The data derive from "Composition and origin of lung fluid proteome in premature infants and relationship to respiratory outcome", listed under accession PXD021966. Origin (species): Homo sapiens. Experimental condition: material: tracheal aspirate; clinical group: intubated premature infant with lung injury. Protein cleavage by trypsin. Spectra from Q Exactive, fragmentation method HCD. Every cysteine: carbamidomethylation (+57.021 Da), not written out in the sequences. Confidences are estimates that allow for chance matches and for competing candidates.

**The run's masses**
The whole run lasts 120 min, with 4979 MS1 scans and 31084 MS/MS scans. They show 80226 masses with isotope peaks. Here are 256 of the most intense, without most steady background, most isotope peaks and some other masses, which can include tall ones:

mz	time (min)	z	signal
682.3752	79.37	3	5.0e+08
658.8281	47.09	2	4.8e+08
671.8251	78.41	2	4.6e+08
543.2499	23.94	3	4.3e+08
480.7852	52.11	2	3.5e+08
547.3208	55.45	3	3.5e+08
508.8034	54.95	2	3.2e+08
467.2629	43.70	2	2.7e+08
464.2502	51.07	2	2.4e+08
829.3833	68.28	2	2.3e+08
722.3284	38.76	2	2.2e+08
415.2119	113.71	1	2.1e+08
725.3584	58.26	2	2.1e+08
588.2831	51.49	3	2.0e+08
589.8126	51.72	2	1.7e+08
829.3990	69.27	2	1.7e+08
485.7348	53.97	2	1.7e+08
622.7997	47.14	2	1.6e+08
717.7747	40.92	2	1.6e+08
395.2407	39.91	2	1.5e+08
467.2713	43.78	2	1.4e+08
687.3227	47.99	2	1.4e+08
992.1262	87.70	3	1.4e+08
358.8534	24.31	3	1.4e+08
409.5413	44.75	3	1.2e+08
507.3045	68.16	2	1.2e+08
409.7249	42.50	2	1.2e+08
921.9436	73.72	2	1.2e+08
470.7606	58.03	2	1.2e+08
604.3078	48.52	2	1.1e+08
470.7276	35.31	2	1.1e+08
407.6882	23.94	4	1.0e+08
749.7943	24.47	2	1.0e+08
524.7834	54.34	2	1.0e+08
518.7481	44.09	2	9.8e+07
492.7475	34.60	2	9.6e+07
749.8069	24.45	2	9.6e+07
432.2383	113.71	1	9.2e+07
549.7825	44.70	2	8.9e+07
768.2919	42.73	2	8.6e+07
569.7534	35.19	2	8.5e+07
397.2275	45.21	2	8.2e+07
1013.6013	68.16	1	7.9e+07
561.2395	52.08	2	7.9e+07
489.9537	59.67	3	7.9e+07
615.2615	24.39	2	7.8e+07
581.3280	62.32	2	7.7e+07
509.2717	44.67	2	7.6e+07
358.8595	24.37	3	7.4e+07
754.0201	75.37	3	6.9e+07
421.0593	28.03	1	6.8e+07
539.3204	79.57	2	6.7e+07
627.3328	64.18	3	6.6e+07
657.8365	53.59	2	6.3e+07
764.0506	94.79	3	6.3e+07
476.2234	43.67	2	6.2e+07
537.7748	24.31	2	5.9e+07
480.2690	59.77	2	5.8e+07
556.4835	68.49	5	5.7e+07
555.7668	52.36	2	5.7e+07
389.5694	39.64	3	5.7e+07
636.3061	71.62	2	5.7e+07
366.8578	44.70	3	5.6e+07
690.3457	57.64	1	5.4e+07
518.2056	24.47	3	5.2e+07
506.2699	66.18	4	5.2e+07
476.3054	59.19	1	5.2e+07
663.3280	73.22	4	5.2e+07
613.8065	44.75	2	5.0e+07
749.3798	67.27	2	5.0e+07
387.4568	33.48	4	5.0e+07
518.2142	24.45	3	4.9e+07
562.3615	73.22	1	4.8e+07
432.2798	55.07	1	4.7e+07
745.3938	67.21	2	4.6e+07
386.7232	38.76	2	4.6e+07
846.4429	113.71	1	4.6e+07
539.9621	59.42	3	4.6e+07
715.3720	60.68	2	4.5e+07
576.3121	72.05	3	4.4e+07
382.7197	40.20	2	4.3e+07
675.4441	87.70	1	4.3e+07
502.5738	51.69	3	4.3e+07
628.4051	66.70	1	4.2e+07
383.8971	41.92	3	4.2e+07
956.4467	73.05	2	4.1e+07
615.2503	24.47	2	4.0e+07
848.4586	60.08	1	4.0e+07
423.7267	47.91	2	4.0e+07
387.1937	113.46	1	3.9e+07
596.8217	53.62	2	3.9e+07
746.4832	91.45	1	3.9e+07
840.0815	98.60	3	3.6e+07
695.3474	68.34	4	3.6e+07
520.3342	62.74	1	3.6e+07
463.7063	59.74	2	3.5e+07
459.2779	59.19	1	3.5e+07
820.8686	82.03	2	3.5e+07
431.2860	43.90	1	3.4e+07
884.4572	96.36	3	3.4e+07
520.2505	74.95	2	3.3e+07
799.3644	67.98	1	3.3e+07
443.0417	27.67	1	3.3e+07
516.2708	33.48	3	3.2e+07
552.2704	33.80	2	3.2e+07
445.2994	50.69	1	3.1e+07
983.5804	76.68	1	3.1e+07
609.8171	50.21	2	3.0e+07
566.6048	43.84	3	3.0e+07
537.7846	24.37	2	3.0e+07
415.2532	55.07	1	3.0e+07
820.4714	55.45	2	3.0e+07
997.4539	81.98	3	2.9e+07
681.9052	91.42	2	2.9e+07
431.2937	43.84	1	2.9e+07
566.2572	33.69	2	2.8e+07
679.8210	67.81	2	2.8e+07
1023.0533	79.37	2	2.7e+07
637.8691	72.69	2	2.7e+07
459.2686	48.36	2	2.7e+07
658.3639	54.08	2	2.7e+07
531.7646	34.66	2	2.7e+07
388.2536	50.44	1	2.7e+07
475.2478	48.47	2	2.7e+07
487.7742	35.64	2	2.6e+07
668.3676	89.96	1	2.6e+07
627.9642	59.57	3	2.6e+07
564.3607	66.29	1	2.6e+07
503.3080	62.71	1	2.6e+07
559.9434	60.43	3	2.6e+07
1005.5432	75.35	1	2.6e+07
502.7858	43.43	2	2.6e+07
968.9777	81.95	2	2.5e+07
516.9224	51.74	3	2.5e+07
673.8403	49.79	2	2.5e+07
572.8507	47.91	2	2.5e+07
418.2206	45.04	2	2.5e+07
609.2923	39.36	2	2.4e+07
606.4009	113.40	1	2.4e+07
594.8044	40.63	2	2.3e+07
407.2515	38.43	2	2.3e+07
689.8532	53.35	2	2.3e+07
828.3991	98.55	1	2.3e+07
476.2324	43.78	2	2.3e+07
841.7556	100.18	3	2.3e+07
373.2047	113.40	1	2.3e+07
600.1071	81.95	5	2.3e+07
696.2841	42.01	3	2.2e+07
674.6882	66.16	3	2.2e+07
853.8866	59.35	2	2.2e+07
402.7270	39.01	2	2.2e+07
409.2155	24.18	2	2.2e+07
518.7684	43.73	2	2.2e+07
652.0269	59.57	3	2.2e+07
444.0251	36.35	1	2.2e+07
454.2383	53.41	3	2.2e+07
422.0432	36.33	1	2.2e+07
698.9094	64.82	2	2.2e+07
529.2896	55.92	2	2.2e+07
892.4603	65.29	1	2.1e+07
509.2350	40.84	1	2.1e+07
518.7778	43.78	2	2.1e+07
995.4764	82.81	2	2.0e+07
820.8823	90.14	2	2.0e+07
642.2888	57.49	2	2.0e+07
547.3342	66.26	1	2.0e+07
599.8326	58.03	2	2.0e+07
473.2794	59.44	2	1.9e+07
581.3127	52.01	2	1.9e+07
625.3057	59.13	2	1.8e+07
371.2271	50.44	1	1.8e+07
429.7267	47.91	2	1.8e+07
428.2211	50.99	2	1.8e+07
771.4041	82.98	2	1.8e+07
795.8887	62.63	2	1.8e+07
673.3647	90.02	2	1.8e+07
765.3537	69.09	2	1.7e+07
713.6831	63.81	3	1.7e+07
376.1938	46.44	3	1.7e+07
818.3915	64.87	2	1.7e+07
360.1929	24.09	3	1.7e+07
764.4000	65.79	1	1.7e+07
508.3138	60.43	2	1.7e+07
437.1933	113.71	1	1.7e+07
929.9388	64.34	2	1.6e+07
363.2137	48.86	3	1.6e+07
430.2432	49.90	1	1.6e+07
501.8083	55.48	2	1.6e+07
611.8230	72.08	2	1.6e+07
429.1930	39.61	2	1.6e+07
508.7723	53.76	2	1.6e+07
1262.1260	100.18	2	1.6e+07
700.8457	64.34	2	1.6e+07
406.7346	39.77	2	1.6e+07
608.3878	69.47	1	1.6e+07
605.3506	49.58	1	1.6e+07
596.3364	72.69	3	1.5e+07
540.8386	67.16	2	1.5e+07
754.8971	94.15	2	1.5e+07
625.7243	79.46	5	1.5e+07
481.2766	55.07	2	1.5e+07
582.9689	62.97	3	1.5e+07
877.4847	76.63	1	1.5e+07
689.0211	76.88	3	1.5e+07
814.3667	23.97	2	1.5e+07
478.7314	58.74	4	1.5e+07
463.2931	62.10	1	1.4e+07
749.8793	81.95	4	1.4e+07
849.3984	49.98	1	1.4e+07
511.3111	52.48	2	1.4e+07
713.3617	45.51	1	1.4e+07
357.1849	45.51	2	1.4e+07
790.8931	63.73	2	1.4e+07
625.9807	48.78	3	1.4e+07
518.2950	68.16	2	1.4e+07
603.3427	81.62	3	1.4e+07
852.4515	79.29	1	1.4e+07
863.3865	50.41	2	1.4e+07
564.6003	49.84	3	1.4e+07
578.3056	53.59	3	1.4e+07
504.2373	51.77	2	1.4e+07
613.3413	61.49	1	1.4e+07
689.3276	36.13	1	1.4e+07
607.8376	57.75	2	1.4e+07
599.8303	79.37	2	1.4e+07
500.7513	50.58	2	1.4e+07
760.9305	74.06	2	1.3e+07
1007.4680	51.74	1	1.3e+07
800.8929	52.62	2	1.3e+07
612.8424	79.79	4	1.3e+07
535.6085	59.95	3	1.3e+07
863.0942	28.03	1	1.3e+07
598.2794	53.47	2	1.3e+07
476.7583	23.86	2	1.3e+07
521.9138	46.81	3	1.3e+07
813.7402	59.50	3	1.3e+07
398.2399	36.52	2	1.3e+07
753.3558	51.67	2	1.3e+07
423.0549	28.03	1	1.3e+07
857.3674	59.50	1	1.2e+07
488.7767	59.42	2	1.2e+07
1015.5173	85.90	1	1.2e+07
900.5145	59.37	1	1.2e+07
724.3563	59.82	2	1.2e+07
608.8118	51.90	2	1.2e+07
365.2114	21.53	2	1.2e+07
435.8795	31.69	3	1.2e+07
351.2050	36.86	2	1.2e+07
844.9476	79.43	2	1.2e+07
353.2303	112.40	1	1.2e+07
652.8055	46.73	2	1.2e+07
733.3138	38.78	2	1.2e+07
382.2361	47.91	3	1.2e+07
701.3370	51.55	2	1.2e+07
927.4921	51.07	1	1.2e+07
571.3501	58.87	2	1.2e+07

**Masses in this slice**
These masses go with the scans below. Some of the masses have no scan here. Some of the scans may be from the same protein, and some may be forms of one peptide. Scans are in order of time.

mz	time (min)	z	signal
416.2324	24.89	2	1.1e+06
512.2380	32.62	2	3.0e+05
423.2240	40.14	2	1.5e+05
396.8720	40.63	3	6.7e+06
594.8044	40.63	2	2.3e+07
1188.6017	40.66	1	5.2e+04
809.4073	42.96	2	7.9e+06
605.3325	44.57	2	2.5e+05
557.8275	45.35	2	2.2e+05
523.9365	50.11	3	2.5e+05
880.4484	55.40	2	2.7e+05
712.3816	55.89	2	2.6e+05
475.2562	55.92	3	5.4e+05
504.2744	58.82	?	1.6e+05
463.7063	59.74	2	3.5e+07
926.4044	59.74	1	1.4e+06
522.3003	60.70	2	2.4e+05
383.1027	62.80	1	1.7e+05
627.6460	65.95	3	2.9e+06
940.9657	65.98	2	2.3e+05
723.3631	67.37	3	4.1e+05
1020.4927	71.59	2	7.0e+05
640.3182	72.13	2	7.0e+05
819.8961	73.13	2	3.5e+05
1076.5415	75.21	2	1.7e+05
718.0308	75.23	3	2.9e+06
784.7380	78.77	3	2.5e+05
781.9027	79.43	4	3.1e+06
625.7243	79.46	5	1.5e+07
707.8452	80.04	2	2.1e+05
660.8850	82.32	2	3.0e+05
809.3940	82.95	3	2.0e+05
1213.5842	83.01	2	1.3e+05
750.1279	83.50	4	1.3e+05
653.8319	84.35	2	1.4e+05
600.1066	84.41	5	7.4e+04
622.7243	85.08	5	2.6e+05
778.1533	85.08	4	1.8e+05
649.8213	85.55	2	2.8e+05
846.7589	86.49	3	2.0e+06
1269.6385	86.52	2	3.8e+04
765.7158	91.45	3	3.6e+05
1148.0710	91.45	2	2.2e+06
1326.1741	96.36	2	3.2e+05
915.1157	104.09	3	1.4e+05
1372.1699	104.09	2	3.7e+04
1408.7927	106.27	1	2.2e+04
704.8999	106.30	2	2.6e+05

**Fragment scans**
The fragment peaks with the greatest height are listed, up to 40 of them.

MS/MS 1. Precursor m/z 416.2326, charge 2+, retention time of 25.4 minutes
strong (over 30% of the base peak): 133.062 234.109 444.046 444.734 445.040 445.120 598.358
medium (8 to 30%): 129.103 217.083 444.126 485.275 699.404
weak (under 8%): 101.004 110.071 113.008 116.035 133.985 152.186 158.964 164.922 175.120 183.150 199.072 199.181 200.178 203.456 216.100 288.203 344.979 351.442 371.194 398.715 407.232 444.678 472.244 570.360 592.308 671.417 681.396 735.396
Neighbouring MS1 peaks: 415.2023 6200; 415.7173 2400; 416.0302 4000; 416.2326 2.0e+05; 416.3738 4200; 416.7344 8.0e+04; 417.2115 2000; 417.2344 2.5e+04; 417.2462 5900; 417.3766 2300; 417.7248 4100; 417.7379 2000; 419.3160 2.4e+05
Peptide: KVADALTN (confidence 65%); anything else (confidence 35%)
Protein: Hemoglobin subunit alpha (HBA1, P69905) (or a close relative), if the peptide is right
Peak labels: y1-NH3+ 116.035, y1+ 133.062, a2+ 200.178, y2-H2O+ 216.100, y2-NH3+ 217.083, y2+ 234.109, int. ADAL 371.194, precursor-H2O++ 407.232, b5+ 485.275, a6+ 570.360, b6+ 598.358, b7-H2O+ 681.396, b7+ 699.404

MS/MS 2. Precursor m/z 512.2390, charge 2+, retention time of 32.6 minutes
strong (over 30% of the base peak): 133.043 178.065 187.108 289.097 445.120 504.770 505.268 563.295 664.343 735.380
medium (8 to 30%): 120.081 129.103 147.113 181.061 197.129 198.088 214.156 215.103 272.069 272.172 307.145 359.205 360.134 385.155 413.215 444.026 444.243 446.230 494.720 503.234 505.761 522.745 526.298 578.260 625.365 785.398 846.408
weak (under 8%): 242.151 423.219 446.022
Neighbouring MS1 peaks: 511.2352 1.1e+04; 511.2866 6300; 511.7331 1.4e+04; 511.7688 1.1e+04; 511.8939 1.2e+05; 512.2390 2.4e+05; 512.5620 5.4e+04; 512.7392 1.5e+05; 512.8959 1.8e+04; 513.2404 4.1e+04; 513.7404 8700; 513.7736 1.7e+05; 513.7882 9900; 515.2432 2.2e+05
Peptide: CQATGFSPR (confidence 99%)
Protein: Immunoglobulin heavy constant mu (IGHM, P01871) (or a close relative)
Peak labels: Imm-F 120.081, a1+ 133.043, b2-NH3+ 272.069, y2+ 272.172, b2+ 289.097, y3+ 359.205, b3+ 360.134, y8-H2O++ 423.219, precursor-H2O++ 503.234, y5+ 563.295, y6+ 664.343, y7+ 735.380, y8-NH3+ 846.408

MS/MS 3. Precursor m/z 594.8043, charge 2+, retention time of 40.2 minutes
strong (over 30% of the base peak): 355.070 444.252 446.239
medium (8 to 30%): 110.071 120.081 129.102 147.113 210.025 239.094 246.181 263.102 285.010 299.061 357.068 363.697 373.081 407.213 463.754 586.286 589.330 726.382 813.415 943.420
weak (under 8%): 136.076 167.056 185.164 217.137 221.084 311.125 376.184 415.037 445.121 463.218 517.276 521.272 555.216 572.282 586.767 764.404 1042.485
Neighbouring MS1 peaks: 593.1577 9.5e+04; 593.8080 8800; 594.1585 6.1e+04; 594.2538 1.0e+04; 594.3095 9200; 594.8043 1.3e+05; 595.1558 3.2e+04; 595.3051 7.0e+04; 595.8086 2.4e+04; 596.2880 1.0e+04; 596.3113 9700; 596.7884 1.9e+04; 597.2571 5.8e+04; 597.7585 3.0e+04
Peptide: FDLSHGSAQVK (confidence 99%)
Protein: Hemoglobin subunit alpha (HBA1, P69905) (or a close relative)
Peak labels: Imm-H 110.071, Imm-F 120.081, y1-H2O+ 129.102, y1+ 147.113, y2+ 246.181, b2+ 263.102, y7++ 363.697, b3+ 376.184, y8++ 407.213, b4+ 463.218, y9++ 463.754, y10++ 521.272, precursor-NH3++ 586.286, y6+ 589.330, y7+ 726.382, y8+ 813.415, b9+ 943.420, b10+ 1042.485

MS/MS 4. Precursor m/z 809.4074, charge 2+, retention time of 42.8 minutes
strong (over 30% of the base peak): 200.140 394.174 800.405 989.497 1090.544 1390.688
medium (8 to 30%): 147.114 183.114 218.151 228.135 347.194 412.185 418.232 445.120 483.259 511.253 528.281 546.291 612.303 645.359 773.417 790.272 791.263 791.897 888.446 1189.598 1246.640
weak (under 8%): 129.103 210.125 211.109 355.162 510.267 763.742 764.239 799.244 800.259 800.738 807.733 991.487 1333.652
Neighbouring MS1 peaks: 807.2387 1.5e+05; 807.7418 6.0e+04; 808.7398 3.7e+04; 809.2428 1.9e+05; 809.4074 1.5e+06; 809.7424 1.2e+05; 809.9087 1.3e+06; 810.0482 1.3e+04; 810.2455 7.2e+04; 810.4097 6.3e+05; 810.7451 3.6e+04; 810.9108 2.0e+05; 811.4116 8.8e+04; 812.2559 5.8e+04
Peptide: QVGSGVTTDQVQAEAK (confidence 99%)
Protein: Immunoglobulin heavy constant mu (IGHM, P01871) (or a close relative)
Peak labels: y1-H2O+ 129.103, y1+ 147.114, a2+ 200.140, b2-H2O+ 210.125, b2-NH3+ 211.109, y2+ 218.151, b2+ 228.135, y3+ 347.194, b4-NH3+ 355.162, b5-NH3+ 412.185, y4+ 418.232, b6-H2O+ 510.267, b6-NH3+ 511.253, b6+ 528.281, y5+ 546.291, b7-NH3+ 612.303, y6+ 645.359, y7+ 773.417, precursor-H2O++ 800.405, y8+ 888.446, y9+ 989.497, y10+ 1090.544, y12+ 1246.640, y14+ 1390.688

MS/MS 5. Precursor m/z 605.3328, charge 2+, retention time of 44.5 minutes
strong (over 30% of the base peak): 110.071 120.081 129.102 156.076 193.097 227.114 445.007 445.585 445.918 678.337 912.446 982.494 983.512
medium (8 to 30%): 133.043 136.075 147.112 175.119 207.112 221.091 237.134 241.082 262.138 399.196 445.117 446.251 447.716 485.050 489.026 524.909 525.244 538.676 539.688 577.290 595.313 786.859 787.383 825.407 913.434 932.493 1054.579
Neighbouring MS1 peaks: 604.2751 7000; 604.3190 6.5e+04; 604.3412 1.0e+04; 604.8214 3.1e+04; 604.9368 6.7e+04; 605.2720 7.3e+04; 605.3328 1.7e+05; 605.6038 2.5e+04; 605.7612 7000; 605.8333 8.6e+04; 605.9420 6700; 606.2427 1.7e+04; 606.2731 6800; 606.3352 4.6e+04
Peptide: KVADALTNAVAH (confidence 70%); anything else (confidence 30%)
Protein: Hemoglobin subunit alpha (HBA1, P69905) (or a close relative), if the peptide is right
Peak labels: Imm-H 110.071, y1+ 156.076, y2+ 227.114, y9-NH3++ 447.716, y10+ 982.494, b11+ 1054.579

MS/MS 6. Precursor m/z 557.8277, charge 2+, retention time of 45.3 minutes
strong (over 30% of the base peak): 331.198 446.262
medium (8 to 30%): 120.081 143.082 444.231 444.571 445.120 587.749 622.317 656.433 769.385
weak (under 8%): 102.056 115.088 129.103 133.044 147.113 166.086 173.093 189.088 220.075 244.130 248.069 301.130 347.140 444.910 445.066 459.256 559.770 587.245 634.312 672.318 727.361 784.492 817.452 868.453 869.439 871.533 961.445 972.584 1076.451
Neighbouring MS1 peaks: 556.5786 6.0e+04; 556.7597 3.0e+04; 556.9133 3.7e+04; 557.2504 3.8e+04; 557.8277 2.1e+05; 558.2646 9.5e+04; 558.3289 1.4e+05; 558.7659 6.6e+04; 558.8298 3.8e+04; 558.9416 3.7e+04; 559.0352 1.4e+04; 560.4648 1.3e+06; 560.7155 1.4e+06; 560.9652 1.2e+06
Peptide: AATSQVLLPSK (confidence 99%)
Protein: Immunoglobulin heavy constant mu (IGHM, P01871) (or a close relative)
Peak labels: a2+ 115.088, y1-H2O+ 129.103, b2+ 143.082, y1+ 147.113, b3+ 244.130, y3+ 331.198, y6+ 656.433, y7+ 784.492, y8+ 871.533, y9+ 972.584

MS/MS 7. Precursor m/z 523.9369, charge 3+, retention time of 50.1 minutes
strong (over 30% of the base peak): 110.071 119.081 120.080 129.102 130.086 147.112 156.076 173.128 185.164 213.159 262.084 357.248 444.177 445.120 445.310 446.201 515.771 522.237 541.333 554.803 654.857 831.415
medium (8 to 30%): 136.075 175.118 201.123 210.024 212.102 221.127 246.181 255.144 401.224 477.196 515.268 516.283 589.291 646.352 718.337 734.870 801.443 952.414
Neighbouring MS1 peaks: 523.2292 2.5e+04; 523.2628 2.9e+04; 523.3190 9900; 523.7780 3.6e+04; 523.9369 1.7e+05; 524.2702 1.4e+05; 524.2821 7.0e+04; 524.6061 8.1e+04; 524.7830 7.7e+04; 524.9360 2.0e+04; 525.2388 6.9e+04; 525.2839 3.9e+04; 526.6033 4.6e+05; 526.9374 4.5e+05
Peptide: TCTVTHTDLPSPLK (confidence 90%)
Protein: Immunoglobulin heavy constant mu (IGHM, P01871) (or a close relative)
Peak labels: Imm-H 110.071, y1-H2O+ 129.102, y1-NH3+ 130.086, y1+ 147.112, b2+ 262.084, y3+ 357.248, y5+ 541.333, y10++ 554.803, y12-NH3++ 646.352, y12++ 654.857, y13++ 734.870

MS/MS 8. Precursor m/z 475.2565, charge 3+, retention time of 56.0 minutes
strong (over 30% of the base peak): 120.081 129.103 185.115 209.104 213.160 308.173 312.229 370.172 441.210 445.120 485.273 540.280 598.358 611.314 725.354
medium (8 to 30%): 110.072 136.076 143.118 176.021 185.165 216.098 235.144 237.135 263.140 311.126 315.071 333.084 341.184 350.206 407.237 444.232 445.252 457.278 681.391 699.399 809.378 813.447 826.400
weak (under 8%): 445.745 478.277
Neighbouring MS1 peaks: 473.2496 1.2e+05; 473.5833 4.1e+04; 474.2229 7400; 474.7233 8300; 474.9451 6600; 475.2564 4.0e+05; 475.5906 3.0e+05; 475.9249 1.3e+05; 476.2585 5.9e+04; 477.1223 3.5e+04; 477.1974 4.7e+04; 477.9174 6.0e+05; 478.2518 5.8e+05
Peptide: KVADALTNAVAHVD (confidence 99%)
Protein: Hemoglobin subunit alpha (HBA1, P69905) (or a close relative)
Peak labels: Imm-H 110.072, int. AH 209.104, int. TN 216.098, int. HV 237.135, int. VAH 308.173, b7++ 350.206, y3+ 370.172, int. VAHV 407.237, y4+ 441.210, a5+ 457.278, b5+ 485.273, y5+ 540.280, b6+ 598.358, y6+ 611.314, b7-H2O+ 681.391, b7+ 699.399, y7+ 725.354, y8-NH3+ 809.378, b8+ 813.447, y8+ 826.400

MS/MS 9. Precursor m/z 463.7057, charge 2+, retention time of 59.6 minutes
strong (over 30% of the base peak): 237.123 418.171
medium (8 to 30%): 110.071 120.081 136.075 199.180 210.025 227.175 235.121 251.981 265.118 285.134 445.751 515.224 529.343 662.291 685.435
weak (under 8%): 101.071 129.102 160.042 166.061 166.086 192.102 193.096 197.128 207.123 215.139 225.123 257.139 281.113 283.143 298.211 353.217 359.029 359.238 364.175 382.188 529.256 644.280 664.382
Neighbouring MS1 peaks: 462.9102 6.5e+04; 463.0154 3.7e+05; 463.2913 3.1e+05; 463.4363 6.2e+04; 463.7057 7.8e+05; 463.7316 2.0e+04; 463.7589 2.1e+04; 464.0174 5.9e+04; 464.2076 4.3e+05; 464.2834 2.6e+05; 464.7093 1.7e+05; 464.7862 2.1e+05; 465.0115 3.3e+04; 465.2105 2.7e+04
Peptide: TYFPHFD (confidence 95%)
Protein: Hemoglobin subunit alpha (HBA1, P69905) (or a close relative)
Peak labels: Imm-H 110.071, Imm-F 120.081, Imm-Y 136.075, a2+ 237.123, int. HF-CO 257.139, b2+ 265.118, y2+ 281.113, int. HF 285.134, int. FPH 382.188, y3+ 418.171, y4+ 515.224, int. FPHF 529.256, y5-H2O+ 644.280, y5+ 662.291

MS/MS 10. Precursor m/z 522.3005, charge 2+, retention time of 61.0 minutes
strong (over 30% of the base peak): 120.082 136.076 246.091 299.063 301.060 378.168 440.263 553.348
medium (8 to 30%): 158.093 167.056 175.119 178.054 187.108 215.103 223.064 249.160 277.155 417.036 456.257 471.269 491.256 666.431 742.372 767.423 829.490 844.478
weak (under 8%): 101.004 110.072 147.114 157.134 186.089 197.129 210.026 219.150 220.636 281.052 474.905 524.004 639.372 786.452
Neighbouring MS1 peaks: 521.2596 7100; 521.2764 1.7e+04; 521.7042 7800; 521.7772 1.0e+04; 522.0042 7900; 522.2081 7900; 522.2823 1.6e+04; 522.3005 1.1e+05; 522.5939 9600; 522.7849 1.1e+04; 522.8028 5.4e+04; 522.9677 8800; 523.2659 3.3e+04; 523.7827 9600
Peptide: DVYLLPPAR (confidence 99%)
Protein: Immunoglobulin heavy constant mu (IGHM, P01871) (or a close relative)
Peak labels: Imm-Y 136.076, y1-NH3+ 158.093, y1+ 175.119, a2+ 187.108, b2+ 215.103, y4++ 220.636, int. YL-CO 249.160, int. YL 277.155, b3+ 378.168, y4+ 440.263, b4+ 491.256, y5+ 553.348, y6+ 666.431, y7+ 829.490

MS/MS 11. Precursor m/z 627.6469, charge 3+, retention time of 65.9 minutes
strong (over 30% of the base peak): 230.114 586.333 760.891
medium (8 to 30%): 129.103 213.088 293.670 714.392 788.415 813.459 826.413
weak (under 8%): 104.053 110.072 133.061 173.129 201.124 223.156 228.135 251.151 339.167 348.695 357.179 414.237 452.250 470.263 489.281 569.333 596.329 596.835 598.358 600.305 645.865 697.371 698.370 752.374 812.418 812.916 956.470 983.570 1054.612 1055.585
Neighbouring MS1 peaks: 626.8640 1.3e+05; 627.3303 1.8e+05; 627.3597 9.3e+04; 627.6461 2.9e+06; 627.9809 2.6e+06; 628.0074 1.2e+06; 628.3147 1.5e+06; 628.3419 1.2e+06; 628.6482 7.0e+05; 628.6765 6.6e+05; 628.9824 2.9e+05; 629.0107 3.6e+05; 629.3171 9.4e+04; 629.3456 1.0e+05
Peptide: KVADALTNAVAHVDDMPN (confidence 99%)
Protein: Hemoglobin subunit alpha (HBA1, P69905) (or a close relative)
Peak labels: Imm-M 104.053, Imm-H 110.072, y1+ 133.061, y2-NH3+ 213.088, y2+ 230.114, int. VADA 357.179, b4+ 414.237, b12++ 596.329, b12++ 13C 596.835, b6+ 598.358, b13++ 645.865, b15-NH3++ 752.374, b15++ 760.891, b16++ 826.413

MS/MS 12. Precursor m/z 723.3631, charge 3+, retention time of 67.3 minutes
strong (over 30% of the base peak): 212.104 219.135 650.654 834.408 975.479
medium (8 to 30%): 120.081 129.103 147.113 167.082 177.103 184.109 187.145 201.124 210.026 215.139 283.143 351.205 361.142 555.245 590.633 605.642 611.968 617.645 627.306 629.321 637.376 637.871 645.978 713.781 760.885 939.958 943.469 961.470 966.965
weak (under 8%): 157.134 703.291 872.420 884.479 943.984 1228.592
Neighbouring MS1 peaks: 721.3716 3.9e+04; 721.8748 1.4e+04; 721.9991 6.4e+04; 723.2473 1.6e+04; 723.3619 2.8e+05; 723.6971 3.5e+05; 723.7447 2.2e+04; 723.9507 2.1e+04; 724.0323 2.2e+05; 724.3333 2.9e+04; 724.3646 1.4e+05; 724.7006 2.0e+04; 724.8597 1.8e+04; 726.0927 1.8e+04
Peptide: KVADALTNAVAHVDDM(+15.99)PNALS (confidence 90%)
Protein: Hemoglobin subunit alpha (HBA1, P69905) (or a close relative)
Peak labels: y2-H2O+ 201.124, y2+ 219.135, int. PNA 283.143, b15++ 760.885, b16++ 834.408, b9+ 884.479, b18++ 939.958, b19-NH3++ 966.965, b19++ 975.479

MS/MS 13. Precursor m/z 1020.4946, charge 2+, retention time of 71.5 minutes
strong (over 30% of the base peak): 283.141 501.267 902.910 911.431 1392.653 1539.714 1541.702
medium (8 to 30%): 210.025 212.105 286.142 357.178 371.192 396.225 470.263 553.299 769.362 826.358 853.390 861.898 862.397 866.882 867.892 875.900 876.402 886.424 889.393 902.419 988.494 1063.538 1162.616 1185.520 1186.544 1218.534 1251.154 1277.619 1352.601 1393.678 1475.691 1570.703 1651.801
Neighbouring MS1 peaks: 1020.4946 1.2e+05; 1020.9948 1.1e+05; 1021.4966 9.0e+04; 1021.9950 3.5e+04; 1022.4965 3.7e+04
Peptide: VADALTNAVAHVDDM(+15.99)PNALS (confidence 99%)
Protein: Hemoglobin subunit alpha (HBA1, P69905) (or a close relative)
Peak labels: int. PN 212.105, int. PNA 283.141, b3+ 286.142, b4+ 357.178, int. ADAL 371.192, int. PNAL 396.225, b5+ 470.263, y5+ 501.267, b6-H2O+ 553.299, b17++ 875.900, b18-H2O++ 902.419, b18-NH3++ 902.910, b18++ 911.431, precursor-CH4SO++ 988.494, b11+ 1063.538, b12+ 1162.616, y11+ 1185.520, b14+ 1392.653, b15+ 1539.714, y15+ 1570.703

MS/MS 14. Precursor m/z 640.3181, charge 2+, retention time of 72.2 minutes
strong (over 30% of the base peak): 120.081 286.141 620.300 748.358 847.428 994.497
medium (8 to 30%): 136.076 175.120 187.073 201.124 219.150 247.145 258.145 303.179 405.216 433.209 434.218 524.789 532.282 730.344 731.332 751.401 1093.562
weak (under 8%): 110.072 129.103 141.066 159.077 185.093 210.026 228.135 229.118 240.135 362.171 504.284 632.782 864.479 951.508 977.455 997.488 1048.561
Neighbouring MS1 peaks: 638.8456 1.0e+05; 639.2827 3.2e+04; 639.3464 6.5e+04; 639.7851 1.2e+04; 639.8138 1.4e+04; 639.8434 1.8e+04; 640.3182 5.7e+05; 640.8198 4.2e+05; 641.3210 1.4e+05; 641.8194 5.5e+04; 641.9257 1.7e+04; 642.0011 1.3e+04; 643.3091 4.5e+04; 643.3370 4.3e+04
Peptide: ADVFVQWMQR (confidence 99%)
Protein: Immunoglobulin heavy constant mu (IGHM, P01871) (or a close relative)
Peak labels: Imm-F 120.081, a2+ 159.077, y1+ 175.120, b2+ 187.073, int. VF-CO 219.150, int. VQ 228.135, int. VF 247.145, a3+ 258.145, b3+ 286.141, y2+ 303.179, int. DVF 362.171, a4+ 405.216, b4+ 433.209, y3+ 434.218, a5+ 504.284, b5+ 532.282, y4+ 620.300, y5-NH3+ 731.332, y5+ 748.358, y6+ 847.428, b8+ 977.455, y7+ 994.497, y8+ 1093.562

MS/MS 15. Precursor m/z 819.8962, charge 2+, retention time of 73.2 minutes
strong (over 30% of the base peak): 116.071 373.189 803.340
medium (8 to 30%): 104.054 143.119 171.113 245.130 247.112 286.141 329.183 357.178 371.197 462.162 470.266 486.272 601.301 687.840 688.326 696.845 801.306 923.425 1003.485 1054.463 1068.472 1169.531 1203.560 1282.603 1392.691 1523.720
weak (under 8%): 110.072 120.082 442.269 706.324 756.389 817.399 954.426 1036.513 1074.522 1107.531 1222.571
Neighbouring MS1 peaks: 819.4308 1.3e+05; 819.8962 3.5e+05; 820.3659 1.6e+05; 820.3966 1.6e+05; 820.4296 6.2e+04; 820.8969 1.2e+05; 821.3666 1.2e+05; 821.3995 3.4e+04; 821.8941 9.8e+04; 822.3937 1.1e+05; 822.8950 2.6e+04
Relative to scan 13, the neutral mass is about 401.20 Da lighter. Shared peaks include scan 13's b3+, b4+ and b5+. Shifted by that mass: scan 13's y15+ to 1169.531 (y11+ here).
Peptide: VADALTNAVAHVDDMP (confidence 99%)
Protein: Hemoglobin subunit alpha (HBA1, P69905) (or a close relative)
Peak labels: Imm-M 104.054, Imm-H 110.072, y1+ 116.071, a2+ 143.119, b2+ 171.113, y2+ 247.112, b3+ 286.141, a4+ 329.183, b4+ 357.178, int. ADAL 371.197, a5+ 442.269, b5+ 470.266, b14-H2O++ 687.840, b14-NH3++ 688.326, b14++ 696.845, b8+ 756.389, y9+ 954.426, y10+ 1068.472, y11+ 1169.531, y12+ 1282.603, b14+ 1392.691, b15+ 1523.720

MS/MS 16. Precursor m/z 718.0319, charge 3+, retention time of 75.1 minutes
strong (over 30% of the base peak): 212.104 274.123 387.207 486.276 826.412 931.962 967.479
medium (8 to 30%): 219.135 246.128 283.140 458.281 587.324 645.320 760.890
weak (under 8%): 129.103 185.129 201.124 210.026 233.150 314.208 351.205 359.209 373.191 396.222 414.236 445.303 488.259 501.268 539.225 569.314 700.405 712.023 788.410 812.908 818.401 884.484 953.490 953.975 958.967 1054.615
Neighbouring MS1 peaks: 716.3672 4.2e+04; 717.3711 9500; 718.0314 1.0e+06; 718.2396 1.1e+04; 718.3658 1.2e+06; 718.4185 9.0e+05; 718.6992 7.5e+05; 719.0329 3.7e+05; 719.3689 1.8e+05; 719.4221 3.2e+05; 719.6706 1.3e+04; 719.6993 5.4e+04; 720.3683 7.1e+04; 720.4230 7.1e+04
Relative to scan 12, this peptide measures about 15.99 Da lighter. The peaks in common include scan 12's b9+, b15++ and y2+. Shifted by that mass, divided by the ion's charge: scan 12's b16++ to 826.412, b18++ to 931.962, b19++ to 967.479.
Peptide: KVADALTNAVAHVDDMPNALS (confidence 90%)
Protein: Hemoglobin subunit alpha (HBA1, P69905) (or a close relative)
Peak labels: y2-H2O+ 201.124, y2+ 219.135, int. PNA 283.140, b4-H2O+ 396.222, b4+ 414.236, y5+ 501.268, b12-H2O++ 587.324, precursor-H2O+++ 712.023, b15++ 760.890, b16++ 826.412, b9+ 884.484, b18++ 931.962, b19-NH3++ 958.967, b19++ 967.479

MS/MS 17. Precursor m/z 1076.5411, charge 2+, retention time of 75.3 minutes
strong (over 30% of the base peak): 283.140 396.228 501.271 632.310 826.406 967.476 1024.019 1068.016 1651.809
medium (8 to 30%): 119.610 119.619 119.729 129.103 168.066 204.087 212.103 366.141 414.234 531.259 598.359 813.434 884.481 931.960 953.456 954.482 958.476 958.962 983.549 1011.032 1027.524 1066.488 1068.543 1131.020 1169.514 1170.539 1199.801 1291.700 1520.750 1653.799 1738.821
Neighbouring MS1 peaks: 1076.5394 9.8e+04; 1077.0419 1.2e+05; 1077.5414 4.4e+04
The same neutral mass as scan 16, at another charge and at about the same time. The peaks in common include that scan's b4+, b9+, b16++, b18++, b19++ and y5+.
Peptide: KVADALTNAVAHVDDMPNALS (confidence 99%)
Protein: Hemoglobin subunit alpha (HBA1, P69905) (or a close relative)
Peak labels: int. PN 212.103, int. PNA 283.140, b4-H2O+ 396.228, b4+ 414.234, y5+ 501.271, b6+ 598.359, y6+ 632.310, b8+ 813.434, b16++ 826.406, b9+ 884.481, b18++ 931.960, b19-H2O++ 958.476, b19-NH3++ 958.962, b19++ 967.476, b10+ 983.549, b20++ 1024.019, precursor-NH3++ 1068.016, y11+ 1169.514, b15+ 1520.750, b16+ 1651.809, y17+ 1738.821

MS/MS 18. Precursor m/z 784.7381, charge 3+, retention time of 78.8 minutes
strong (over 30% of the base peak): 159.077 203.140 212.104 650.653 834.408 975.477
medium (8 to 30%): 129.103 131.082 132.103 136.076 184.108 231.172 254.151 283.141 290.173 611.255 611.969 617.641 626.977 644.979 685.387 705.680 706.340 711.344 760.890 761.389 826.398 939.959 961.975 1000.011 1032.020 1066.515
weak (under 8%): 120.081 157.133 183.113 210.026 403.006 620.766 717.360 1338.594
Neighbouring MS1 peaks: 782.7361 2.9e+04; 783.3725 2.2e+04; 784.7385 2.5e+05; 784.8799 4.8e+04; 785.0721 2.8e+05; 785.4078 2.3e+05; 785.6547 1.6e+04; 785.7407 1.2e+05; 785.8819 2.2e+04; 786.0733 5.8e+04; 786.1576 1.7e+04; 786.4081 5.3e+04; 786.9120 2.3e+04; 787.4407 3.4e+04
Relative to scan 12, this peptide measures about 184.12 Da heavier. Recurring here: scan 12's b15++, b16++, b18++ and b19++.
Peptide: KVADALTNAVAHVDDM(+15.99)PNALSAL (confidence 90%)
Protein: Hemoglobin subunit alpha (HBA1, P69905) (or a close relative)
Peak labels: y1+ 132.103, y2+ 203.140, int. PNA 283.141, y3+ 290.173, y7+ 685.387, b15++ 760.890, b15++ 13C 761.389, b16++ 834.408, b18++ 939.959, b19++ 975.477, b20++ 1032.020

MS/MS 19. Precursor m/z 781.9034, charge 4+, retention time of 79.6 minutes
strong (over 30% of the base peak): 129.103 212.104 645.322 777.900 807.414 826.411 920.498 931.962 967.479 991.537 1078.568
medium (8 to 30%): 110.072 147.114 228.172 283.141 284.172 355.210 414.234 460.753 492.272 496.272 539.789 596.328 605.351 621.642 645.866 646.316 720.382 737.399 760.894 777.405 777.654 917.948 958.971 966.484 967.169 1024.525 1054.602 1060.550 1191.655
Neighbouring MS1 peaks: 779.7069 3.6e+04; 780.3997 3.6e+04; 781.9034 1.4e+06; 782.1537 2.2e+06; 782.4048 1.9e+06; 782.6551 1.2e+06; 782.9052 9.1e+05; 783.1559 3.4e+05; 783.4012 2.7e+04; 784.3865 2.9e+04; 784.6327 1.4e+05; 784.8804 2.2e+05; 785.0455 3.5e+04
Compared with scan 16, the neutral mass is about 972.51 Da heavier. Recurring here: that scan's b4+, b15++, b16++, b18++ and b19++.
Peptide: KVADALTNAVAHVDDMPNALSALSDLHAHK (confidence 99%)
Protein: Hemoglobin subunit alpha (HBA1, P69905) (or a close relative)
Peak labels: Imm-H 110.072, y1-H2O+ 129.103, y1+ 147.114, int. PN 212.104, b2+ 228.172, int. PNA 283.141, y2+ 284.172, y3+ 355.210, b4+ 414.234, y8++ 460.753, y4+ 492.272, y9++ 496.272, y10++ 539.789, b12++ 596.328, y5+ 605.351, b18+++ 621.642, b19+++ 645.322, b13++ 645.866, y6+ 720.382, y14++ 737.399, b15++ 760.894, precursor-H2O++++ 777.405, precursor-NH3++++ 777.654, precursor-NH3++++ 13C 777.900, y7+ 807.414, b16++ 826.411, y17++ 917.948, y8+ 920.498, b18++ 931.962, b19-NH3++ 958.971, y28+++ 966.484, b19++ 967.479, y9+ 991.537, b11+ 1054.602, y10-H2O+ 1060.550, y10+ 1078.568, b12+ 1191.655

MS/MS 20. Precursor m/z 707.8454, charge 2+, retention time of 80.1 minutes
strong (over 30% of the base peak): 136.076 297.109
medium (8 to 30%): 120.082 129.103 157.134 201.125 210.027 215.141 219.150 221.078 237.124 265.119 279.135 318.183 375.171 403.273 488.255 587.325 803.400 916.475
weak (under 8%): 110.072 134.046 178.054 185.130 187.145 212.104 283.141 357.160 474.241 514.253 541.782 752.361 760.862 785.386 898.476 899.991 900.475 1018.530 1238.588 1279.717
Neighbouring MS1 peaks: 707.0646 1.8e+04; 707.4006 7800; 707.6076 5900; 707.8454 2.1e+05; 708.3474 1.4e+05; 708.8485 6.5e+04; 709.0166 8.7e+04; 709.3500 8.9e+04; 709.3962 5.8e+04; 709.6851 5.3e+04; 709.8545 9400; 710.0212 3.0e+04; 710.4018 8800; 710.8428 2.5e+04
Peptide: LTCLVTDLTTYD (confidence 99%)
Protein: Immunoglobulin heavy constant mu (IGHM, P01871) (or a close relative)
Peak labels: y1+ 134.046, Imm-Y 136.076, a2+ 187.145, int. VT 201.125, b2+ 215.141, int. TY-CO 237.124, int. TY 265.119, y2+ 297.109, b3-H2O+ 357.160, b3+ 375.171, int. TCLV 474.241, b4+ 488.255, b5+ 587.325, b7-H2O+ 785.386, b7+ 803.400, b8-H2O+ 898.476

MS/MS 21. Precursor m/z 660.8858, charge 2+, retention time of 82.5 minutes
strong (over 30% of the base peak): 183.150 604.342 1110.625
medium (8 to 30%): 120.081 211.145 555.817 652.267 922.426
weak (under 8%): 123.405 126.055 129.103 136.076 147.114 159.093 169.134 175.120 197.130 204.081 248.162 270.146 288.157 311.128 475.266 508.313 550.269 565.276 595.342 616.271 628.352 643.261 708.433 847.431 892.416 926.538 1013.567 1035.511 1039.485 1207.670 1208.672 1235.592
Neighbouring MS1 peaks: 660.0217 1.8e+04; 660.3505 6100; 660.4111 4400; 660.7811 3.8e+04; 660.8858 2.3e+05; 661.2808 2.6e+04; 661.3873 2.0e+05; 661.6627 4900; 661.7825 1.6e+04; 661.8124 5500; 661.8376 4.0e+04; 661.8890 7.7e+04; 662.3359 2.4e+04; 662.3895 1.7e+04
Peptide: IPPSFASIFLTK (confidence 99%)
Protein: Immunoglobulin heavy constant mu (IGHM, P01871) (or a close relative)
Peak labels: Imm-F 120.081, y1-H2O+ 129.103, y1+ 147.114, a2+ 183.150, b2+ 211.145, y2+ 248.162, y4+ 508.313, y10++ 555.817, y11-H2O++ 595.342, y11++ 604.342, y6+ 708.433, y8+ 926.538, y9+ 1013.567, y10+ 1110.625, y11+ 1207.670, y11+ 13C 1208.672

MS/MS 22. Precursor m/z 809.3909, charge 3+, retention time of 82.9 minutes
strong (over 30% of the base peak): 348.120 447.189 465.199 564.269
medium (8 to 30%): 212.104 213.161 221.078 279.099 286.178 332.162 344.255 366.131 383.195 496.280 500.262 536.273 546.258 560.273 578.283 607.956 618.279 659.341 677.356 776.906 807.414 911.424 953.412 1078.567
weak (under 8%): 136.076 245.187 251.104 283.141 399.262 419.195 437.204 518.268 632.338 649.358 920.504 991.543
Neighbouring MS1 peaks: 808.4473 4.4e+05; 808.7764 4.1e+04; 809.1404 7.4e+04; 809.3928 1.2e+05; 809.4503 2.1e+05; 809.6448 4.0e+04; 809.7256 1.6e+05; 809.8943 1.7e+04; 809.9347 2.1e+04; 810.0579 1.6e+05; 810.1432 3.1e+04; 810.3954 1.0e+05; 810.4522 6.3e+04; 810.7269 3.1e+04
Peptide: VADALTNAVAHVDDM(+15.99)PNALSALSD (confidence 45%); anything else (confidence 55%)
Protein: Hemoglobin subunit alpha (HBA1, P69905) (or a close relative), if the peptide is right
Peak labels: y2+ 221.078, b18++ 911.424

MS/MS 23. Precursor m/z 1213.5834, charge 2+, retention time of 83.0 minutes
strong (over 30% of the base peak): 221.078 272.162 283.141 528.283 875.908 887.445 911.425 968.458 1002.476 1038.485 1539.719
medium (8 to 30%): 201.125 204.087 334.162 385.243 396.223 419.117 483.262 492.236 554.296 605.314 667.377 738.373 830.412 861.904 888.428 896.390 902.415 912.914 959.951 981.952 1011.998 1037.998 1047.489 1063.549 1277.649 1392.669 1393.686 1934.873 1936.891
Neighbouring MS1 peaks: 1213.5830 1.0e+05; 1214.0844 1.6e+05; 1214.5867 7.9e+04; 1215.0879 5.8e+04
Relative to scan 13, this peptide measures about 386.18 Da heavier. The peaks in common include scan 13's b11+, b14+, b15+, b17++ and b18++. Shifted by that mass: that scan's y5+ to 887.445 (y9+ here).
Peptide: VADALTNAVAHVDDM(+15.99)PNALSALSD (confidence 90%)
Protein: Hemoglobin subunit alpha (HBA1, P69905) (or a close relative)
Peak labels: int. LS 201.125, y2+ 221.078, int. ALS 272.162, int. PNA 283.141, y3+ 334.162, int. LSAL 385.243, int. PNAL 396.223, y5+ 492.236, int. PNALSA 554.296, y6+ 605.314, b8-H2O+ 738.373, b17++ 875.908, y9+ 887.445, b18-H2O++ 902.415, b18++ 911.425, b20-H2O++ 1002.476, b21-H2O++ 1037.998, b21-NH3++ 1038.485, b11+ 1063.549, b13+ 1277.649, b14+ 1392.669, b15+ 1539.719

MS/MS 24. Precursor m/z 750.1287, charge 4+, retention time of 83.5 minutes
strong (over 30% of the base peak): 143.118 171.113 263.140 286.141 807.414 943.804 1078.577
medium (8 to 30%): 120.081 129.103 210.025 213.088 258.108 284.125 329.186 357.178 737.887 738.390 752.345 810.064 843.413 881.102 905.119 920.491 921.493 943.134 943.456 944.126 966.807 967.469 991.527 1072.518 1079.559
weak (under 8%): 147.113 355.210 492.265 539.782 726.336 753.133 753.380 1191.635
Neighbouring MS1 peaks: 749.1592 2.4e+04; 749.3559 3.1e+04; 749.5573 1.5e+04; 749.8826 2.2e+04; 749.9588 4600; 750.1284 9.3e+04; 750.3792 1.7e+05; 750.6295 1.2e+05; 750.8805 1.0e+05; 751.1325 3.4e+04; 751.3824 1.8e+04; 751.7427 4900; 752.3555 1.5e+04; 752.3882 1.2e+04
Against scan 19, the neutral mass is about 127.10 Da lighter. Shared peaks include scan 19's y1+, y3+, y4+, y7+, y8+, y9+, y10+ and y10++.
Peptide: VADALTNAVAHVDDMPN(+0.98)ALSALSDLHAHK (confidence 60%); VADALTNAVAHVDDMPNALSALSDLHAHK as its M+1 isotope (confidence 25%); VADALTN(+0.98)AVAHVDDMPNALSALSDLHAHK (confidence 5%)
Protein: Hemoglobin subunit alpha (HBA1, P69905) (or a close relative)
Peak labels (best match): y1-H2O+ 129.103, a2+ 143.118, y1+ 147.113, b2+ 171.113, int. PN(+0.98) 213.088, int. ADA 258.108, int. PN(+0.98)A 284.125, b3+ 286.141, y3+ 355.210, b4+ 357.178, y4+ 492.265, y10++ 539.782, y14++ 737.887, b8-H2O+ 738.390, y7+ 807.414, y24+++ 843.413, y25+++ 881.102, y8+ 920.491, y8+ 13C 921.493, y27+++ 943.134, y28+++ 966.807, y9+ 991.527, y10+ 1078.577, y11+ 1191.635

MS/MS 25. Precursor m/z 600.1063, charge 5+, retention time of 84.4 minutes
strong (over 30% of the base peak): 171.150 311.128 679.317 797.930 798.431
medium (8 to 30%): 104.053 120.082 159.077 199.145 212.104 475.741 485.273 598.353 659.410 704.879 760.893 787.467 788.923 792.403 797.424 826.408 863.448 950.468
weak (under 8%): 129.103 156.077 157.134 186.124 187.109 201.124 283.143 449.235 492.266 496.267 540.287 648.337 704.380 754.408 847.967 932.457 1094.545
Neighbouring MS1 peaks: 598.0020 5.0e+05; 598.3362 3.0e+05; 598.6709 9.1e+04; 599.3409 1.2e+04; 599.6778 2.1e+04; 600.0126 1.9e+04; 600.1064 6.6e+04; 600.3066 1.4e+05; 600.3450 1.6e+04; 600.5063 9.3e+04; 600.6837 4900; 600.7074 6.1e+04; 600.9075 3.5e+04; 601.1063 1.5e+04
Compared with scan 19, this peptide measures about 128.09 Da lighter. Recurring here: that scan's b15++ and b16++. Shifted by that mass: that scan's y2+ to 156.077 (y1+ here), y7+ to 679.317 (y6+ here), y8+ to 792.403 (y7+ here), y9+ to 863.448 (y8+ here), y10+ to 950.468 (y9+ here).
Peptide: KVADALTNAVAHVDDMPNALSALSDLHAH (confidence 90%)
Protein: Hemoglobin subunit alpha (HBA1, P69905) (or a close relative)
Peak labels: Imm-M 104.053, y1+ 156.077, int. PNA 283.143, y13+++ 449.235, y9++ 475.741, b5+ 485.273, b6+ 598.353, y6+ 679.317, b15++ 760.893, y7+ 792.403, b16++ 826.408, y8+ 863.448, y9-H2O+ 932.457, y9+ 950.468, b22-NH3++ 1094.545

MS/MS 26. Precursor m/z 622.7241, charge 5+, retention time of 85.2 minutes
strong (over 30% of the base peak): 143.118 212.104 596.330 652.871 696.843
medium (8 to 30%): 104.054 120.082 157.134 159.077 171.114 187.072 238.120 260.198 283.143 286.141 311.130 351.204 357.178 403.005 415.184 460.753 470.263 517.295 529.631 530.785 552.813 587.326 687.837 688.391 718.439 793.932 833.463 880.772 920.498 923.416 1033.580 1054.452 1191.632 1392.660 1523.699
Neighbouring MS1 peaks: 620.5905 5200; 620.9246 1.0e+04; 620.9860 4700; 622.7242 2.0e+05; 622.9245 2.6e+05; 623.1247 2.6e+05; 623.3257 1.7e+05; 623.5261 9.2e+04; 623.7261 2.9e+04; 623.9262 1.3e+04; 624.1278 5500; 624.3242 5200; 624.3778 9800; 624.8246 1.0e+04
Compared with scan 15, this peptide measures about 1470.81 Da heavier. Shared peaks include that scan's b2+, b3+, b4+, b5+ and b14++.
Peptide: VADALTNAVAHVDDMPNALSALSDLHAHKL (confidence 99%)
Protein: Hemoglobin subunit alpha (HBA1, P69905) (or a close relative)
Peak labels: Imm-M 104.054, a2+ 143.118, int. SA 159.077, b2+ 171.114, int. AD 187.072, int. PN 212.104, y2+ 260.198, int. PNA 283.143, b3+ 286.141, b4+ 357.178, y8++ 460.753, b5+ 470.263, y9++ 517.295, y15+++ 529.631, y10++ 552.813, y11-H2O++ 587.326, y11++ 596.330, y12++ 652.871, b14-H2O++ 687.837, y13++ 688.391, b14++ 696.843, y6+ 718.439, y15++ 793.932, y7+ 833.463, y25+++ 880.772, y8+ 920.498, y9+ 1033.580

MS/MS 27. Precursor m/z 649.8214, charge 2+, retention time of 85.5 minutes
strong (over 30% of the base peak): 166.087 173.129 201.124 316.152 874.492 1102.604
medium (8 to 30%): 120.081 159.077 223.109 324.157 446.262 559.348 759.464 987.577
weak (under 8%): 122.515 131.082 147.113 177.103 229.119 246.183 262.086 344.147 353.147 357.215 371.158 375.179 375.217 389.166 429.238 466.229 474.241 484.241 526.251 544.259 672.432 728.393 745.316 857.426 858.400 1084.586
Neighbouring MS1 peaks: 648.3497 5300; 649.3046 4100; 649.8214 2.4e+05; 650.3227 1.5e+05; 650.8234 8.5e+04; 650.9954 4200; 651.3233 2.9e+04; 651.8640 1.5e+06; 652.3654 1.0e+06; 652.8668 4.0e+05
Peptide: ESATITCLVTGF (confidence 90%)
Protein: Immunoglobulin heavy constant mu (IGHM, P01871) (or a close relative)
Peak labels: Imm-F 120.081, y1+ 166.087, y2+ 223.109, y3+ 324.157, b4-H2O+ 371.158, b4+ 389.166, b5-H2O+ 484.241, b7-H2O+ 745.316, b8-H2O+ 858.400

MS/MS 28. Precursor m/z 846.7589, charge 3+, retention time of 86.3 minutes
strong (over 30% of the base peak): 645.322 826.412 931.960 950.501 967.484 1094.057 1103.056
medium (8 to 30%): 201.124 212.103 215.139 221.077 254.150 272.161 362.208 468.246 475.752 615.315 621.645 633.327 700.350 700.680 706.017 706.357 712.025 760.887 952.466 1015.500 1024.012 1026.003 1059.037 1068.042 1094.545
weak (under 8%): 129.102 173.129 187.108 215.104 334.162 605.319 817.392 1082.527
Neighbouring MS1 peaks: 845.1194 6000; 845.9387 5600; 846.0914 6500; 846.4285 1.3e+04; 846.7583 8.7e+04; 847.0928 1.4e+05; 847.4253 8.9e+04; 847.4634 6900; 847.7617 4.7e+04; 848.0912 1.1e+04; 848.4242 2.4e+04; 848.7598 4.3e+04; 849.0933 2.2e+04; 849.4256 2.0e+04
Relative to scan 16, this peptide measures about 386.18 Da heavier. The peaks in common include scan 16's b15++, b16++, b18++ and b19++. Moved by the same mass: scan 16's y2+ to 605.319 (y6+ here).
Peptide: KVADALTNAVAHVDDMPNALSALSD (confidence 90%)
Protein: Hemoglobin subunit alpha (HBA1, P69905) (or a close relative)
Peak labels: int. LS-CO 173.129, int. VD-CO 187.108, int. LS 201.124, int. PN 212.103, int. VD 215.104, int. LT 215.139, y2+ 221.077, int. ALS-H2O 254.150, int. ALS 272.161, y3+ 334.162, b5-NH3+ 468.246, y6+ 605.319, b15++ 760.887, b16++ 826.412, b18++ 931.960, b19++ 967.484, b20-NH3++ 1015.500, b20++ 1024.012, b21-NH3++ 1059.037, b22-H2O++ 1094.057, b22-NH3++ 1094.545, b22++ 1103.056

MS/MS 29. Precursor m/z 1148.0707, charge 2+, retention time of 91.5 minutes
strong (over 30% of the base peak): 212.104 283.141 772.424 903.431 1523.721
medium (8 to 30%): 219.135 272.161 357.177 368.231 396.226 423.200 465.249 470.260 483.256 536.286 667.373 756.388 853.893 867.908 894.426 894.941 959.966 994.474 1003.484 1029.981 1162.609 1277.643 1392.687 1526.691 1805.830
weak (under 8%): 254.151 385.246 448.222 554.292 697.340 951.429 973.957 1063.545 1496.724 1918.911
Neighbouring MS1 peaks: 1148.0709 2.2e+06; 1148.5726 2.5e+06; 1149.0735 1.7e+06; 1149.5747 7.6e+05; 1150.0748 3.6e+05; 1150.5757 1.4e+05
Against scan 15, this peptide measures about 656.35 Da heavier. Recurring here: that scan's b4+, b5+, b8+, b14+ and b15+. Shifted by that mass: that scan's y1+ to 772.424 (y8+ here).
Peptide: VADALTNAVAHVDDMPNALSALS (confidence 99%)
Protein: Hemoglobin subunit alpha (HBA1, P69905) (or a close relative)
Peak labels: int. PN 212.104, y2+ 219.135, y3-H2O+ 272.161, int. PNA 283.141, b4+ 357.177, int. LSAL 385.246, int. PNAL 396.226, int. AHVD 423.200, b5+ 470.260, int. PNALS 483.256, int. PNALSA 554.292, b8+ 756.388, y8+ 772.424, b17++ 867.908, b18-H2O++ 894.426, b18++ 903.431, b19++ 959.966, b20-H2O++ 994.474, b20++ 1003.484, b21-H2O++ 1029.981, b11+ 1063.545, b12+ 1162.609, b13+ 1277.643, b14+ 1392.687, b15+ 1523.721, b18+ 1805.830, b19+ 1918.911

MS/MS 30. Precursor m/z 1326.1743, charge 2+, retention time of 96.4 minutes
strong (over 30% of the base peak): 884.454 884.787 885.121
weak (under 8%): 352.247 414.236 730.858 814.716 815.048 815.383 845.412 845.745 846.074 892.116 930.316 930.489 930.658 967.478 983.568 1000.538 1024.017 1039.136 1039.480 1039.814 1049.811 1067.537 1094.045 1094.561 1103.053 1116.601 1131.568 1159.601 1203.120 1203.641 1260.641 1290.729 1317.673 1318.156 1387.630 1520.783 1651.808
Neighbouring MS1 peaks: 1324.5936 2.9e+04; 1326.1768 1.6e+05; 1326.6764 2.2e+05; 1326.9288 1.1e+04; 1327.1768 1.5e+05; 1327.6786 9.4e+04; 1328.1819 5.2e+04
Against scan 28, the neutral mass is about 113.08 Da heavier. Recurring here: scan 28's b19++, b20++ and b22++.
Peptide: KVADALTNAVAHVDDMPNALSALSDL (confidence 90%)
Protein: Hemoglobin subunit alpha (HBA1, P69905) (or a close relative)
Peak labels: b4+ 414.236, b19++ 967.478, b10+ 983.568, y10+ 1000.538, b20++ 1024.017, b21++ 1067.537, b22-H2O++ 1094.045, b22-NH3++ 1094.561, b22++ 1103.053, y11+ 1131.568, b23++ 1159.601, b24++ 1203.120, b25++ 1260.641, b13+ 1290.729, precursor-NH3++ 1317.673, b15+ 1520.783, b16+ 1651.808

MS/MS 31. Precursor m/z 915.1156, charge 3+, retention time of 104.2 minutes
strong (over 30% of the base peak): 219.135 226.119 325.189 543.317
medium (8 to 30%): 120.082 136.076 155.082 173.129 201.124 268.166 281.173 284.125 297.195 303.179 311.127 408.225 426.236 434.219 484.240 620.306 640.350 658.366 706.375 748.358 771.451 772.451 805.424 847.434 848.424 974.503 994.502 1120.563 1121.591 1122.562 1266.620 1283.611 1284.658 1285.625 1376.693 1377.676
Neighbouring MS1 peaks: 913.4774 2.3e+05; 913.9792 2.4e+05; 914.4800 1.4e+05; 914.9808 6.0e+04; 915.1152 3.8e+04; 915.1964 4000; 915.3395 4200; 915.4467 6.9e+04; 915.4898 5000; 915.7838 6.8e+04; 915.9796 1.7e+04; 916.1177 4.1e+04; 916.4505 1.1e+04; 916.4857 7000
Compared with scan 14, the neutral mass is about 1463.70 Da heavier. The peaks in common include scan 14's y2+, y3+, y4+, y5+, y6+ and y7+.
Peptide: ESATITCLVTGFSPADVFVQWMQR (confidence 90%)
Protein: Immunoglobulin heavy constant mu (IGHM, P01871) (or a close relative)
Peak labels: Imm-F 120.082, y2+ 303.179, y3+ 434.219, b5-H2O+ 484.240, y4+ 620.306, y5+ 748.358, y6+ 847.434, y7+ 994.502, y11+ 1376.693

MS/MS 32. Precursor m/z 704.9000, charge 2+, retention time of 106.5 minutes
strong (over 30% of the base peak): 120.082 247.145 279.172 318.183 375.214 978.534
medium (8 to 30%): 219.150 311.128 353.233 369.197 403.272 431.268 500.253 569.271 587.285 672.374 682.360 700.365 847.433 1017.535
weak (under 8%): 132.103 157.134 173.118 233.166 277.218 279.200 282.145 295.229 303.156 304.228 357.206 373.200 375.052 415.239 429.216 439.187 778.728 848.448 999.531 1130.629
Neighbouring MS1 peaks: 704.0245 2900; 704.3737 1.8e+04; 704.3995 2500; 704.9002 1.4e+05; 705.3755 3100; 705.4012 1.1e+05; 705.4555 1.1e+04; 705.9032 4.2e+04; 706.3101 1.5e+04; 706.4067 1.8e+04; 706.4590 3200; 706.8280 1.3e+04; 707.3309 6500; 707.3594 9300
Peptide: VFAIPPSFASIFL (confidence 99%)
Protein: Immunoglobulin heavy constant mu (IGHM, P01871) (or a close relative)
Peak labels: Imm-F 120.082, y1+ 132.103, a2+ 219.150, b2+ 247.145, y2+ 279.172, int. PPS 282.145, b3+ 318.183, a4+ 403.272, int. PPSF 429.216, b4+ 431.268, int. PPSFA 500.253, int. PPSFAS 587.285, y9+ 978.534, b10-H2O+ 999.531, b11+ 1130.629

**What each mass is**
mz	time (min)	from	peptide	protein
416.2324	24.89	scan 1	KVADALTN (uncertain)	HBA1 (or a close relative), if the peptide is right
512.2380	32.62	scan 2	CQATGFSPR	IGHM (or a close relative)
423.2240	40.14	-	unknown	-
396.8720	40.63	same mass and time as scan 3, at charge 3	FDLSHGSAQVK	HBA1 (or a close relative)
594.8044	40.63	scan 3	FDLSHGSAQVK	HBA1 (or a close relative)
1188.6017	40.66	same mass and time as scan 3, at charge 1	FDLSHGSAQVK	HBA1 (or a close relative)
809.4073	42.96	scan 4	QVGSGVTTDQVQAEAK	IGHM (or a close relative)
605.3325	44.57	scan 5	KVADALTNAVAH (uncertain)	HBA1 (or a close relative), if the peptide is right
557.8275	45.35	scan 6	AATSQVLLPSK	IGHM (or a close relative)
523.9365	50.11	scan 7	TCTVTHTDLPSPLK	IGHM (or a close relative)
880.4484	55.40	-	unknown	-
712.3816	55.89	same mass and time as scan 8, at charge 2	KVADALTNAVAHVD	HBA1 (or a close relative)
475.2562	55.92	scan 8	KVADALTNAVAHVD	HBA1 (or a close relative)
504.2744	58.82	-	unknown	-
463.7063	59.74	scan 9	TYFPHFD	HBA1 (or a close relative)
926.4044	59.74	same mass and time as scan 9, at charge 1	TYFPHFD	HBA1 (or a close relative)
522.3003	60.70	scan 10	DVYLLPPAR	IGHM (or a close relative)
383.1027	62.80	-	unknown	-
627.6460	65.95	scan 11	KVADALTNAVAHVDDMPN	HBA1 (or a close relative)
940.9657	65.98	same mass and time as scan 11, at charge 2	KVADALTNAVAHVDDMPN	HBA1 (or a close relative)
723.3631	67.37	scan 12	KVADALTNAVAHVDDM(+15.99)PNALS	HBA1 (or a close relative)
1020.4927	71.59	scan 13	VADALTNAVAHVDDM(+15.99)PNALS	HBA1 (or a close relative)
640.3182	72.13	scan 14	ADVFVQWMQR	IGHM (or a close relative)
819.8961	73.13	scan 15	VADALTNAVAHVDDMP	HBA1 (or a close relative)
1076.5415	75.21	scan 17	KVADALTNAVAHVDDMPNALS	HBA1 (or a close relative)
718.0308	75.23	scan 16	KVADALTNAVAHVDDMPNALS	HBA1 (or a close relative)
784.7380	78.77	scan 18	KVADALTNAVAHVDDM(+15.99)PNALSAL	HBA1 (or a close relative)
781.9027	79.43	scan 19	KVADALTNAVAHVDDMPNALSALSDLHAHK	HBA1 (or a close relative)
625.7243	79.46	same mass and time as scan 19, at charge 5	KVADALTNAVAHVDDMPNALSALSDLHAHK	HBA1 (or a close relative)
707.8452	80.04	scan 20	LTCLVTDLTTYD	IGHM (or a close relative)
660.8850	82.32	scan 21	IPPSFASIFLTK	IGHM (or a close relative)
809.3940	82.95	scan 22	VADALTNAVAHVDDM(+15.99)PNALSALSD (only a guess)	HBA1 (or a close relative), if the peptide is right
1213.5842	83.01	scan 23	VADALTNAVAHVDDM(+15.99)PNALSALSD	HBA1 (or a close relative)
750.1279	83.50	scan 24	VADALTNAVAHVDDMPN(+0.98)ALSALSDLHAHK (modification uncertain)	HBA1 (or a close relative)
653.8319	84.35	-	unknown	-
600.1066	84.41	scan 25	KVADALTNAVAHVDDMPNALSALSDLHAH	HBA1 (or a close relative)
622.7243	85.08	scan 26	VADALTNAVAHVDDMPNALSALSDLHAHKL	HBA1 (or a close relative)
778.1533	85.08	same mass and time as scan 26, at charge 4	VADALTNAVAHVDDMPNALSALSDLHAHKL	HBA1 (or a close relative)
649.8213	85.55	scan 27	ESATITCLVTGF	IGHM (or a close relative)
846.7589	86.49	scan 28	KVADALTNAVAHVDDMPNALSALSD	HBA1 (or a close relative)
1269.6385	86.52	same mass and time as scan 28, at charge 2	KVADALTNAVAHVDDMPNALSALSD	HBA1 (or a close relative)
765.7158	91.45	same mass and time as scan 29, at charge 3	VADALTNAVAHVDDMPNALSALS	HBA1 (or a close relative)
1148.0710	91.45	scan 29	VADALTNAVAHVDDMPNALSALS	HBA1 (or a close relative)
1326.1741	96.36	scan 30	KVADALTNAVAHVDDMPNALSALSDL	HBA1 (or a close relative)
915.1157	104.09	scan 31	ESATITCLVTGFSPADVFVQWMQR	IGHM (or a close relative)
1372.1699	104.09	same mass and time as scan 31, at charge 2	ESATITCLVTGFSPADVFVQWMQR	IGHM (or a close relative)
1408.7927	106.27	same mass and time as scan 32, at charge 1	VFAIPPSFASIFL	IGHM (or a close relative)
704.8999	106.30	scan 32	VFAIPPSFASIFL	IGHM (or a close relative)

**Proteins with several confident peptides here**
- Scans 2, 4, 6, 7, 10, 14, 20, 21, 27, 31 and 32: 11 peptides of Immunoglobulin heavy constant mu (IGHM, P01871). These scans cover residues 66-76, 134-142, 154-169, 224-238, 242-253, 302-315, 330-338 and 345-368 of its 474 residues. Each could also come from a close relative.
- Scans 3, 8, 9, 11, 12, 13, 15, 16, 17, 18, 19, 23, 24, 25, 26, 28, 29 and 30: 16 peptides of Hemoglobin subunit alpha (HBA1, P69905). These scans cover residues 42-57 and 62-92 of its 142 residues. 1 of the peptides could also come from a close relative. Scans 1, 5 and 22 may belong here too.